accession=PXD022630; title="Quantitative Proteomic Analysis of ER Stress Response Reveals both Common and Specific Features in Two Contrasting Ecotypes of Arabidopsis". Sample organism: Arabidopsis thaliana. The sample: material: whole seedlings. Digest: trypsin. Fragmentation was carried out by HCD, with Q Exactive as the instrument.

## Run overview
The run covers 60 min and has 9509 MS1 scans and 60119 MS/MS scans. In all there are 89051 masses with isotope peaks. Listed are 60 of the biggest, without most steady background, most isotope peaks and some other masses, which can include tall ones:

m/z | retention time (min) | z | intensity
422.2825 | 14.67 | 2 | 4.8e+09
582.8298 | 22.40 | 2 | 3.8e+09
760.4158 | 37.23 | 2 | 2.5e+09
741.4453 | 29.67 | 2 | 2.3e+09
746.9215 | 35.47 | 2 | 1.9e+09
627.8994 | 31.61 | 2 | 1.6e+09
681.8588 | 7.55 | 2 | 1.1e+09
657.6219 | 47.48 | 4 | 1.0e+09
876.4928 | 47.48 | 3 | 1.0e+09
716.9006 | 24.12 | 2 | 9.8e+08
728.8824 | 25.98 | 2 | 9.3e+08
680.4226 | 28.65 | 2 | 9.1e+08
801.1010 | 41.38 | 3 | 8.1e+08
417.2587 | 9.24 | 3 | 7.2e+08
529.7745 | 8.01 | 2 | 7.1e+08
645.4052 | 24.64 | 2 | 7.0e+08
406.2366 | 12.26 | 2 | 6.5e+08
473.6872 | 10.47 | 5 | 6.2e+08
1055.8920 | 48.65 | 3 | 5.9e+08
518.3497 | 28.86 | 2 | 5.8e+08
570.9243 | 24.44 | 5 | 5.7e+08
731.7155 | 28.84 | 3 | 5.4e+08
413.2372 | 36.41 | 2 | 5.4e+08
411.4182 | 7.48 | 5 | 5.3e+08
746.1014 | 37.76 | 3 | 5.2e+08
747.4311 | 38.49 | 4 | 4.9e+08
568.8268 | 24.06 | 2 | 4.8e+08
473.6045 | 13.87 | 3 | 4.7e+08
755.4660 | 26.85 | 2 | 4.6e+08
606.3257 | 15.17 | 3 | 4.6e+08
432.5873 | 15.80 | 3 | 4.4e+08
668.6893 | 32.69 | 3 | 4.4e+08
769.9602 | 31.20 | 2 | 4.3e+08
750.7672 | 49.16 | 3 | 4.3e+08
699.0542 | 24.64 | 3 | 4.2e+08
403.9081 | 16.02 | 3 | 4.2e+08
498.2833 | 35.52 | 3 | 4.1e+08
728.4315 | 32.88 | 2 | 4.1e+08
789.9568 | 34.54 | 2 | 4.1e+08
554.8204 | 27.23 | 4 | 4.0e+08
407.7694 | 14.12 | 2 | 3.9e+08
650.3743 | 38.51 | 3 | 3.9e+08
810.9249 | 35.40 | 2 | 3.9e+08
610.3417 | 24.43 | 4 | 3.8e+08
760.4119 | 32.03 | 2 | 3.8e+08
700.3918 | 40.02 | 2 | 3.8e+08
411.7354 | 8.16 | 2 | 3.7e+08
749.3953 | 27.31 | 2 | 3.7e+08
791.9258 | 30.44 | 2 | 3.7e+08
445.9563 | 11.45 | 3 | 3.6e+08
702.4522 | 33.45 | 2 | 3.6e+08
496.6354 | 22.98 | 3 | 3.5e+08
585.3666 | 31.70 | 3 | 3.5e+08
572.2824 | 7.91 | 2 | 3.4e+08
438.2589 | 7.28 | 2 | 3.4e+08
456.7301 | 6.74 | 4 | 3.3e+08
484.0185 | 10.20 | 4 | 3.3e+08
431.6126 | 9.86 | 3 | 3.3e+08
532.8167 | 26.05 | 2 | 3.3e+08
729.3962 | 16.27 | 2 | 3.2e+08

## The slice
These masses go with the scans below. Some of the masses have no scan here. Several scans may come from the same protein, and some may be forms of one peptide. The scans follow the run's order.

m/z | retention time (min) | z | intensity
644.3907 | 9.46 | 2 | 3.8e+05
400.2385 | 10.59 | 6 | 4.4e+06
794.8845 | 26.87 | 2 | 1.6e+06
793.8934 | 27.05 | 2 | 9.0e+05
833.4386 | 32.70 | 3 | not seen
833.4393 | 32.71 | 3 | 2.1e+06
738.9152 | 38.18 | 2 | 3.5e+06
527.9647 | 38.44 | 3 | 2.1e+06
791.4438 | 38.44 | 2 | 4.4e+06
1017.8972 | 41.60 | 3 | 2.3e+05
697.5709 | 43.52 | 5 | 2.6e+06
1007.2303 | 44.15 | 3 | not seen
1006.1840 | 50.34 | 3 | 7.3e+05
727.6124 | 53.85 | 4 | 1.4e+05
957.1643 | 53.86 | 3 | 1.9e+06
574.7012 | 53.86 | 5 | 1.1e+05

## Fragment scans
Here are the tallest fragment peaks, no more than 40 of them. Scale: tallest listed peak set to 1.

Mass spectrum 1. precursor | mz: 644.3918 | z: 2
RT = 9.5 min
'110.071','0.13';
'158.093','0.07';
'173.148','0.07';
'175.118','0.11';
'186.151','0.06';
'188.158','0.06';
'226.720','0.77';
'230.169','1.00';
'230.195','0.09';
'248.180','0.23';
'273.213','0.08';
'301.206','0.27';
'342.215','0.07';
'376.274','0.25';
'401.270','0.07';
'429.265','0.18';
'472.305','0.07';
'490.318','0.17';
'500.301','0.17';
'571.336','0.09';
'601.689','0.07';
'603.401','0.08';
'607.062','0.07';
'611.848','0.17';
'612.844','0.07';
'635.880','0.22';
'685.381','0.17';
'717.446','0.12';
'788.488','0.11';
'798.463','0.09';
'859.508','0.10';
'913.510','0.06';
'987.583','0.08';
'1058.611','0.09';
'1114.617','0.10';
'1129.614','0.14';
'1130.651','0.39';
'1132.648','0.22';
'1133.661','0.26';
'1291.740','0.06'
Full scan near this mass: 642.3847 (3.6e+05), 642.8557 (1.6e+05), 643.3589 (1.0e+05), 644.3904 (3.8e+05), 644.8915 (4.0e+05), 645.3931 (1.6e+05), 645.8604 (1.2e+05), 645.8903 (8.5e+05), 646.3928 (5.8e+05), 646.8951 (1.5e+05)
Proposed sequence: [TMT6plex]-AQAANLNK[TMT6plex] (secure, 99%)
Protein: RNA-binding (RRM/RBD/RNP motifs) family protein (RBD1, Q84JK1)
Ions assigned: 230.169 [cleaved tag], 301.206 [b1], 376.274 [y1], 635.880 [parent-NH3^2], 429.265 [b2], 490.318 [y2], 500.301 [b3], 685.381 [b5], 717.446 [y4], 788.488 [y5], 859.508 [y6], 571.336 [b4], 798.463 [b6], 987.583 [y7], 273.213 [a1], 603.401 [y3], 401.270 [a2], 472.305 [a3]

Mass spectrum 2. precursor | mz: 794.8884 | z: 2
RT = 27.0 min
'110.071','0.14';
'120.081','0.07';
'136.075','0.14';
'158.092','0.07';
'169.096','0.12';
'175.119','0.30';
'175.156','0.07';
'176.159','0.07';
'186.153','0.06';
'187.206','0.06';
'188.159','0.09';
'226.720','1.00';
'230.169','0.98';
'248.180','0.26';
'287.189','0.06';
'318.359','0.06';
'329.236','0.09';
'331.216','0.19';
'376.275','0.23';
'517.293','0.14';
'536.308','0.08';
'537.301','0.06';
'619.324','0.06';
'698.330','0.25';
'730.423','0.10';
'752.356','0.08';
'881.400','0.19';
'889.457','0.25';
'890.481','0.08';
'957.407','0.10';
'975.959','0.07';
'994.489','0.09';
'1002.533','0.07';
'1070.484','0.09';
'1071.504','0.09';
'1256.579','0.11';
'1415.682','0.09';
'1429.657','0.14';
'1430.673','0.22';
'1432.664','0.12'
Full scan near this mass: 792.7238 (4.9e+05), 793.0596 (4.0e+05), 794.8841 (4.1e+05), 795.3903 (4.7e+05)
Proposed sequence: [TMT6plex]-TWIGSDIC[Carbamidomethyl]SYR at M+2 (probable, 90%)
Protein: Uncharacterized protein At4g06744 (At4g06744, Q8W3M4)
Ions assigned: 230.169 [cleaved tag], 175.119 [y1], 889.457 [b6], 698.330 [y5], 331.216 [b1], 136.075 [imm. Y], 517.293 [b2], 1256.579 [y10], 957.407 [y8], 1070.484 [y9], 1071.504 [y9 13C], 1002.533 [b7], 158.092 [y1-NH3]

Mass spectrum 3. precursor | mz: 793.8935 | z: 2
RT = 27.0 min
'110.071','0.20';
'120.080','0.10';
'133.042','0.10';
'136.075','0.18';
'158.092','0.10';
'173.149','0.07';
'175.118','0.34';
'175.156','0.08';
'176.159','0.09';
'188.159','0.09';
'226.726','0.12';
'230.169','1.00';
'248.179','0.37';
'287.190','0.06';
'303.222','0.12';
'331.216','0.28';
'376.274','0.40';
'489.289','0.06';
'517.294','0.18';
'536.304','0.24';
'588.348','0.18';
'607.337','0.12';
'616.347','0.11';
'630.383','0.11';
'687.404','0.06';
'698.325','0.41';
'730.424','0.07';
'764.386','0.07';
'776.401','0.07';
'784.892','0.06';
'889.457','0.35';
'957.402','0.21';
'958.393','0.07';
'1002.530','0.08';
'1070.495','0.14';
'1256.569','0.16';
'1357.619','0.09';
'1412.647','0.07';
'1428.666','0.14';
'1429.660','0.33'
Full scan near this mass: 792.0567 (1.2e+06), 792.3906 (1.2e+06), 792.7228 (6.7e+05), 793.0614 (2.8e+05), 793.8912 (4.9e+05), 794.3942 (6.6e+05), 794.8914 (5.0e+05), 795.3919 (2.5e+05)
Proposed sequence: [TMT6plex]-TWIGSDIC[Carbamidomethyl]SYR (secure, 99%)
Protein: Uncharacterized protein At4g06744 (At4g06744, Q8W3M4)
Ions assigned: 230.169 [cleaved tag], 698.325 [y5], 889.457 [b6], 175.118 [y1], 331.216 [b1], 957.402 [y8], 517.294 [b2], 136.075 [imm. Y], 1256.569 [y10], 1070.495 [y9], 303.222 [a1], 630.383 [b3], 133.042 [imm. C(cam)], 158.092 [y1-NH3], 1002.530 [b7], 958.393 [y8 13C], 1412.647 [b10], 784.892 [parent-H2O^2], 687.404 [b4]

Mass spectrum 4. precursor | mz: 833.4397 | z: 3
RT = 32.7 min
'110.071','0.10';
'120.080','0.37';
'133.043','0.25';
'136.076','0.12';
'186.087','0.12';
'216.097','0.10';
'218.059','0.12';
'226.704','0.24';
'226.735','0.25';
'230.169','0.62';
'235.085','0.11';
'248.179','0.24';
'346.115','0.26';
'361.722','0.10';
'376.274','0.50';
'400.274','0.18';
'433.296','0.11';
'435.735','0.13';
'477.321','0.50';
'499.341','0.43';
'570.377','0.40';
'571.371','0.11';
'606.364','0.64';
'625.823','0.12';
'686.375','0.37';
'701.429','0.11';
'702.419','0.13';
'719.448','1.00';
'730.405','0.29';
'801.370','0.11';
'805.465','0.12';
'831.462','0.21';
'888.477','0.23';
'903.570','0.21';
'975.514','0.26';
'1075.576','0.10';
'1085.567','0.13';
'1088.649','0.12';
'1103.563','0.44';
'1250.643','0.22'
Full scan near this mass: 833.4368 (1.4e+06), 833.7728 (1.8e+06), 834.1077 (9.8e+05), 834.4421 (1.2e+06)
Proposed sequence: [TMT6plex]-GLVAC[Carbamidomethyl]TGSQFC[Carbamidomethyl]GQAIIETK[TMT6plex] (secure, 99%)
Protein: Ferredoxin--nitrite reductase, chloroplastic (NIR1, Q39161)
Ions assigned: 719.448 [y4], 606.364 [y3], 230.169 [cleaved tag], 477.321 [y2], 376.274 [y1], 1103.563 [b9], 499.341 [b3], 570.377 [b4], 120.080 [imm. F], 730.405 [b5], 975.514 [b8], 346.115 [int C[Carbamidomethyl]GQ], 133.043 [imm. C(cam)], 888.477 [b7], 1250.643 [b10], 903.570 [y6], 831.462 [b6], 400.274 [b2], 702.419 [y4-NH3], 1085.567 [b9-H2O], 1088.649 [y8], 218.059 [int C[Carbamidomethyl]G], 186.087 [int GQ], 571.371 [b4 13C], 701.429 [y4-H2O], 1075.576 [a9], 216.097 [int SQ]

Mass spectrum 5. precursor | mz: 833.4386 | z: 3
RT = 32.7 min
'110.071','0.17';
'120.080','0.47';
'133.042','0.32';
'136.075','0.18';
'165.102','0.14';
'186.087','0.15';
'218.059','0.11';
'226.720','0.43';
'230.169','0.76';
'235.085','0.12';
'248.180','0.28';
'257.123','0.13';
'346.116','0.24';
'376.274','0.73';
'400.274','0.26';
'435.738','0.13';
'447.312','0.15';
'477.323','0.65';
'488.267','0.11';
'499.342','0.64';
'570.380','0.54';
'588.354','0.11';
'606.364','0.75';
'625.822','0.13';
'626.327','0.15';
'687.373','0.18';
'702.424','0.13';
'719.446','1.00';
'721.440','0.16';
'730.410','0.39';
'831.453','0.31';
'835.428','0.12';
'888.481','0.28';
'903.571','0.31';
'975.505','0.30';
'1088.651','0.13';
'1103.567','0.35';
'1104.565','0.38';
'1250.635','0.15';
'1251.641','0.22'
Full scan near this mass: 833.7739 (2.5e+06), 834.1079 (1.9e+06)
Same precursor as scan 4 and at about the same time. The peaks in common include that scan's b9, b10, y1, y2, y3, y4, y6 and y8.
Proposed sequence: [TMT6plex]-GLVAC[Carbamidomethyl]TGSQFC[Carbamidomethyl]GQAIIETK[TMT6plex] (secure, 99%)
Protein: Ferredoxin--nitrite reductase, chloroplastic (NIR1, Q39161)
Ions assigned: 719.446 [y4], 230.169 [cleaved tag], 606.364 [y3], 376.274 [y1], 477.323 [y2], 499.342 [b3], 570.380 [b4], 120.080 [imm. F], 730.410 [b5], 1104.565 [b9 13C], 1103.567 [b9], 133.042 [imm. C(cam)], 831.453 [b6], 903.571 [y6], 975.505 [b8], 888.481 [b7], 400.274 [b2], 346.116 [int C[Carbamidomethyl]GQ], 1251.641 [b10 13C], 1250.635 [b10], 186.087 [int GQ], 1088.651 [y8], 257.123 [int GQA], 702.424 [y4-NH3], 218.059 [int C[Carbamidomethyl]G], 588.354 [y3-H2O]

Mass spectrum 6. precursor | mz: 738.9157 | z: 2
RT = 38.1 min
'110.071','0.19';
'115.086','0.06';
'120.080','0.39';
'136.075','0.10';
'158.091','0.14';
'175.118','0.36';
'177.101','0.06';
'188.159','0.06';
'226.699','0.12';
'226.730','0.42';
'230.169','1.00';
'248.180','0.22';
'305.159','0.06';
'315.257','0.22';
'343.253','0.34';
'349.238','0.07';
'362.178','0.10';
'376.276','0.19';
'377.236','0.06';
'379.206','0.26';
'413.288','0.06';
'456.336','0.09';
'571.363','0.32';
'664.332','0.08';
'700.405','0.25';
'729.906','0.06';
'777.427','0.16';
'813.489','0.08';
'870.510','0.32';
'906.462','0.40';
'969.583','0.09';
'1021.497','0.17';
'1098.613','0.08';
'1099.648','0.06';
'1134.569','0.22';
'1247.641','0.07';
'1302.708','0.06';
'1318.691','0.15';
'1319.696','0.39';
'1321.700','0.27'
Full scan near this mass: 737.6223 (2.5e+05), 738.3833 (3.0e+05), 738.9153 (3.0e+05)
Proposed sequence: [TMT6plex]-LIDELGVEGFR (secure, 99%)
Protein: Ferredoxin--nitrite reductase, chloroplastic (NIR1, Q39161)
Ions assigned: 230.169 [cleaved tag], 906.462 [y8], 120.080 [imm. F], 175.118 [y1], 343.253 [b1], 870.510 [b6], 571.363 [b3], 379.206 [y3], 700.405 [b4], 1134.569 [y10], 315.257 [a1], 1021.497 [y9], 777.427 [y7], 158.091 [y1-NH3], 362.178 [y3-NH3], 456.336 [b2], 969.583 [b7], 664.332 [y6], 813.489 [b5], 1098.613 [b8], 1302.708 [b10], 729.906 [parent-H2O^2], 305.159 [y2-NH3]

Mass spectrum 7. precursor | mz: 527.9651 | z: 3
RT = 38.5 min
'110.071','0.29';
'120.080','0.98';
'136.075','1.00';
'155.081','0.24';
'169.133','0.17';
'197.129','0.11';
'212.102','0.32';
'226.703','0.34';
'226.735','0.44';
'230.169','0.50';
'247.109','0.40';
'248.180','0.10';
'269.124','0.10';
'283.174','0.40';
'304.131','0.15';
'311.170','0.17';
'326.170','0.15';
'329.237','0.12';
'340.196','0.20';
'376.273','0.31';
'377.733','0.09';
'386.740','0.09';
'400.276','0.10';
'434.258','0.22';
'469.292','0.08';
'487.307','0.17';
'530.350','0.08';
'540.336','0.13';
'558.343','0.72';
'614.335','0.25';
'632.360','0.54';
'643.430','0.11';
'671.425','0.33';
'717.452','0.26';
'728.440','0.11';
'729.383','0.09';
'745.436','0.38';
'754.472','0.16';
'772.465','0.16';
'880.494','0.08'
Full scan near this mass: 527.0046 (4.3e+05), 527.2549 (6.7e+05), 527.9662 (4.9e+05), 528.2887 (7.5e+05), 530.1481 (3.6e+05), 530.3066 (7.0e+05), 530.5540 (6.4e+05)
Proposed sequence: [TMT6plex]-VASAITPVPGGVGPM (secure, 99%)
Protein: Bifunctional protein FolD 4, chloroplastic (FOLD4, O65271) (or a close relative)
Ions assigned: 558.343 [b4], 230.169 [cleaved tag], 247.109 [y2], 671.425 [b5], 212.102 [int PGG], 311.170 [int VPGG], 487.307 [b3], 772.465 [b6], 304.131 [y3], 540.336 [b4-H2O], 329.237 [b1], 643.430 [a5], 400.276 [b2], 469.292 [b3-H2O], 530.350 [a4]

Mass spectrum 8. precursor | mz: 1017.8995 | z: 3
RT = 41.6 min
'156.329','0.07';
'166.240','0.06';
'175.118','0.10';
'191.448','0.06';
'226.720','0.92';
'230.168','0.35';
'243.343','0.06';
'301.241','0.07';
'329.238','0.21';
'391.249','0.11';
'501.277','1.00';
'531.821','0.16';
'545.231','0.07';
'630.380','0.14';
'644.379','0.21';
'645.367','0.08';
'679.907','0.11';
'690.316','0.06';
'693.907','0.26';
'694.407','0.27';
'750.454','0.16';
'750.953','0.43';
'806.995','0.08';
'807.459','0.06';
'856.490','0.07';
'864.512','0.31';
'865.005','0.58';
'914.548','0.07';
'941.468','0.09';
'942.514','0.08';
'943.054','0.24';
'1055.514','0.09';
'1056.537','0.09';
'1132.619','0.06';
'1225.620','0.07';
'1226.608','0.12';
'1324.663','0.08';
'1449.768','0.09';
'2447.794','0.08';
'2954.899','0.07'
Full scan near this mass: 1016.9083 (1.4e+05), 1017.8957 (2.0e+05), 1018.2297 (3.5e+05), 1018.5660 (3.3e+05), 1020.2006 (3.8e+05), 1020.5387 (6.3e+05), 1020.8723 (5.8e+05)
Proposed sequence: [TMT6plex]-GSW[Dioxidation]IK[TMT6plex]PGAVLIDVGINPVEDPSAAR (outside chance, 35%)
Protein: Bifunctional protein FolD 4, chloroplastic (FOLD4, O65271), if the peptide is right
Ions assigned: 501.277 [y5], 865.005 [b12^2 13C], 230.168 [cleaved tag], 864.512 [b12^2], 694.407 [b9^2 13C], 693.907 [b9^2], 644.379 [b8^2], 750.454 [b10^2], 531.821 [b5^2], 175.118 [y1], 941.468 [y9], 1055.514 [y10], 1324.663 [y13], 806.995 [b11^2], 1225.620 [y12]

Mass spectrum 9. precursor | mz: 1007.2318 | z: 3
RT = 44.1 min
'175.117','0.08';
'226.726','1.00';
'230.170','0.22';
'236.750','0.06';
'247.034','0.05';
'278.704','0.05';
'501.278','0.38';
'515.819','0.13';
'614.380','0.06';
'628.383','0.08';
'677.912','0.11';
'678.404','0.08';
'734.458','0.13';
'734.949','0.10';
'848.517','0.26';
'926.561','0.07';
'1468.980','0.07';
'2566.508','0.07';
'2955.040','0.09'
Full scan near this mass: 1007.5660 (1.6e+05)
Proposed sequence: [TMT6plex]-GSWIK[TMT6plex]PGAVLIDVGINPVEDPSAAR (probable, 90%)
Protein: Bifunctional protein FolD 4, chloroplastic (FOLD4, O65271)
Ions assigned: 501.278 [y5], 848.517 [b12^2], 230.170 [cleaved tag], 734.458 [b10^2], 515.819 [b5^2], 677.912 [b9^2], 734.949 [b10^2 13C], 678.404 [b9^2 13C], 628.383 [b8^2], 175.117 [y1], 926.561 [b14^2]

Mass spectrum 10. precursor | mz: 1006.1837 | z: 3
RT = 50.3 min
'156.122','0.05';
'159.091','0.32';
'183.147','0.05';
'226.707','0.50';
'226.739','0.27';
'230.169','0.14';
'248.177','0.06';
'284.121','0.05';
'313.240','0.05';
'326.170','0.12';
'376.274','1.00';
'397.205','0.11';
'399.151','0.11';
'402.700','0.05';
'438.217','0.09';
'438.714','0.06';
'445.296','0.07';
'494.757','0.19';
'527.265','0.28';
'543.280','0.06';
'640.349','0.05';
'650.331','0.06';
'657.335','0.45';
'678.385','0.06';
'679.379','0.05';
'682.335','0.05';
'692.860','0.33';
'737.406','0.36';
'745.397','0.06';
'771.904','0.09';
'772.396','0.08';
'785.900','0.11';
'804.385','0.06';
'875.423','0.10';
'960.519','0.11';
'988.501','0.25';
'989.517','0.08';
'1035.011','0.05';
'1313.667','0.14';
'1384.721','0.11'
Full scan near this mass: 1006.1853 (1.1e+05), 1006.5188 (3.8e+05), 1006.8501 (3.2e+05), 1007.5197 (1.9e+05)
Proposed sequence: [TMT6plex]-RC[Carbamidomethyl]EEAIPLDAWVPADDVLPLC[Trioxidation]K[TMT6plex] (probable, 90%)
Protein: Ferredoxin--nitrite reductase, chloroplastic (NIR1, Q39161)
Ions assigned: 376.274 [y1], 657.335 [b9^2], 737.406 [y4], 692.860 [b10^2], 159.091 [imm. W], 527.265 [y2], 988.501 [b6], 494.757 [b6^2], 230.169 [cleaved tag], 1313.667 [b9], 326.170 [int PLD], 1384.721 [b10], 785.900 [b11^2], 960.519 [a6], 399.151 [int PADD], 397.205 [int PLDA], 875.423 [b5], 438.217 [b5^2], 989.517 [b6 13C], 438.714 [b5^2 13C], 804.385 [b4], 543.280 [b7^2], 640.349 [y3], 402.700 [b4^2], 284.121 [int PAD]

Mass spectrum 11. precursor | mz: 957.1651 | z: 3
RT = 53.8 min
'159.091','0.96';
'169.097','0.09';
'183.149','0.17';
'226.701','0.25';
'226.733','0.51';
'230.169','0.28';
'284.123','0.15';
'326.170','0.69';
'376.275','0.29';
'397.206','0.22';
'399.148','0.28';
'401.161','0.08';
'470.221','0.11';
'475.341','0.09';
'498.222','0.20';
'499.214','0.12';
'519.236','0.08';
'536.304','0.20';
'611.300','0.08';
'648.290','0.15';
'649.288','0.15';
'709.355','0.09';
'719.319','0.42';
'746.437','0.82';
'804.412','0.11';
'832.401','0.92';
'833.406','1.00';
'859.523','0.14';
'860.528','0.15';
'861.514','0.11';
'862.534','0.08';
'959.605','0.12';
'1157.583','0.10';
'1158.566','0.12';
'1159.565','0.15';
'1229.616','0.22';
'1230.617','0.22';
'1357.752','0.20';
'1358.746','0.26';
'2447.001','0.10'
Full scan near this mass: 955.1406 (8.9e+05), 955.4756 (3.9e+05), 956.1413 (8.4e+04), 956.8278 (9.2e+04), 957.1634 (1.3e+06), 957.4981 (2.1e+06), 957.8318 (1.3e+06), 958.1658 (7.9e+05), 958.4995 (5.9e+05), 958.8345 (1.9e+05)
Proposed sequence: [TMT6plex]-C[Carbamidomethyl]EEAIPLDAWVPADDVLPLC[Carbamidomethyl]K[TMT6plex] (probable, 90%)
Protein: Ferredoxin--nitrite reductase, chloroplastic (NIR1, Q39161)
Ions assigned: 159.091 [imm. W], 832.401 [b5], 746.437 [y4], 326.170 [int PLD], 719.319 [b4], 376.275 [y1], 399.148 [int PADD], 230.169 [cleaved tag], 397.206 [int PLDA], 536.304 [y2], 498.222 [int PADDV], 648.290 [b3], 284.123 [int PAD], 859.523 [y5], 804.412 [a5], 1157.583 [b8], 611.300 [int PADDVL], 401.161 [int ADDV], 519.236 [b2]

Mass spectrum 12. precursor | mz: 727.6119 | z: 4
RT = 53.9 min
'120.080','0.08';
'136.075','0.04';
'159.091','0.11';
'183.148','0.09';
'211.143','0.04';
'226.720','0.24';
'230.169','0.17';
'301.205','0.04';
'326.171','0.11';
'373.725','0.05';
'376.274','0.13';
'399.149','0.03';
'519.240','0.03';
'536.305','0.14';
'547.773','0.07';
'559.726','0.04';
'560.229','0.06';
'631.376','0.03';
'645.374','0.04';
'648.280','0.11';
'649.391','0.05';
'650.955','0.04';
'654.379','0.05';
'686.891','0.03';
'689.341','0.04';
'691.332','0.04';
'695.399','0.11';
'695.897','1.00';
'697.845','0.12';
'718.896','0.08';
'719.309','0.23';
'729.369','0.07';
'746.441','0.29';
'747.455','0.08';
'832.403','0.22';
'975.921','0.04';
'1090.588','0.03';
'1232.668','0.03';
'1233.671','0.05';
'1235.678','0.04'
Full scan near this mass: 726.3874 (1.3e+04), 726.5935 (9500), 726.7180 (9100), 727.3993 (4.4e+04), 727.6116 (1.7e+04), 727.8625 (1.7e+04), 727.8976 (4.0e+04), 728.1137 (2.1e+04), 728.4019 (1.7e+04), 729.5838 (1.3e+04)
Proposed sequence: [TMT6plex]-C[Carbamidomethyl]EEAIPLDAWVPADDVLPLC[Carbamidomethyl]K[TMT6plex] and a calcium ion in place of two protons (+37.947 Da), position not fixed by the fragments (uncertain, 40%)
Protein: Ferredoxin--nitrite reductase, chloroplastic (NIR1, Q39161), if the peptide is right
Ions assigned: 746.441 [y4], 719.309 [b4], 832.403 [b5], 230.169 [cleaved tag], 536.305 [y2], 376.274 [y1], 697.845 [y10^2], 648.280 [b3], 159.091 [imm. W], 326.171 [int PLD], 747.455 [y4 13C], 547.773 [y7-NH3^2], 649.391 [y3], 373.725 [y4^2], 689.341 [y10-NH3^2], 691.332 [a4], 519.240 [b2], 631.376 [y3-H2O]

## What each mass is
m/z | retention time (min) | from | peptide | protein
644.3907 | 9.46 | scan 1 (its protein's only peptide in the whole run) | [TMT6plex]-AQAANLNK[TMT6plex] | RBD1 (rests on one peptide)
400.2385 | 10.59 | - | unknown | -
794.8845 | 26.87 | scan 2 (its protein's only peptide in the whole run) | [TMT6plex]-TWIGSDIC[Carbamidomethyl]SYR at M+2 | At4g06744 (rests on one peptide)
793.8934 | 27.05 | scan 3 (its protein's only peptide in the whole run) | [TMT6plex]-TWIGSDIC[Carbamidomethyl]SYR | At4g06744 (rests on one peptide)
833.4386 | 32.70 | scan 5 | [TMT6plex]-GLVAC[Carbamidomethyl]TGSQFC[Carbamidomethyl]GQAIIETK[TMT6plex] | NIR1
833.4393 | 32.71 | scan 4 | [TMT6plex]-GLVAC[Carbamidomethyl]TGSQFC[Carbamidomethyl]GQAIIETK[TMT6plex] | NIR1
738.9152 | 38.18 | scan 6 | [TMT6plex]-LIDELGVEGFR | NIR1
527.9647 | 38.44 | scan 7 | [TMT6plex]-VASAITPVPGGVGPM | FOLD4 (or a close relative)
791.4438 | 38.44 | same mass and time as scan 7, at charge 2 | [TMT6plex]-VASAITPVPGGVGPM | FOLD4 (or a close relative)
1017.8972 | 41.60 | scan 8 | [TMT6plex]-GSW[Dioxidation]IK[TMT6plex]PGAVLIDVGINPVEDPSAAR (only a guess) | FOLD4, if the peptide is right
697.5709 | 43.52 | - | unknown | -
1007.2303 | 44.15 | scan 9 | [TMT6plex]-GSWIK[TMT6plex]PGAVLIDVGINPVEDPSAAR | FOLD4
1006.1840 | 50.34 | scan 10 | [TMT6plex]-RC[Carbamidomethyl]EEAIPLDAWVPADDVLPLC[Trioxidation]K[TMT6plex] | NIR1
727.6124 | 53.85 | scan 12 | [TMT6plex]-C[Carbamidomethyl]EEAIPLDAWVPADDVLPLC[Carbamidomethyl]K[TMT6plex] and a calcium ion in place of two protons (+37.947 Da), position not fixed by the fragments (only a guess) | NIR1, if the peptide is right
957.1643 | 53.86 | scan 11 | [TMT6plex]-C[Carbamidomethyl]EEAIPLDAWVPADDVLPLC[Carbamidomethyl]K[TMT6plex] | NIR1
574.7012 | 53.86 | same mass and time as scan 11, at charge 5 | [TMT6plex]-C[Carbamidomethyl]EEAIPLDAWVPADDVLPLC[Carbamidomethyl]K[TMT6plex] | NIR1

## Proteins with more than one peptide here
- Scans 4, 5, 6, 10 and 11: 4 peptides of Ferredoxin--nitrite reductase, chloroplastic (NIR1, Q39161). These scans cover residues 292-313, 336-346 and 460-478 of its 586 residues. Scan 12 may belong here too.
- Scans 7 and 9: 2 peptides of Bifunctional protein FolD 4, chloroplastic (FOLD4, O65271). These scans cover residues 286-310 and 326-340 of its 360 residues. 1 of the peptides could also come from a close relative. Scan 8 may belong here too.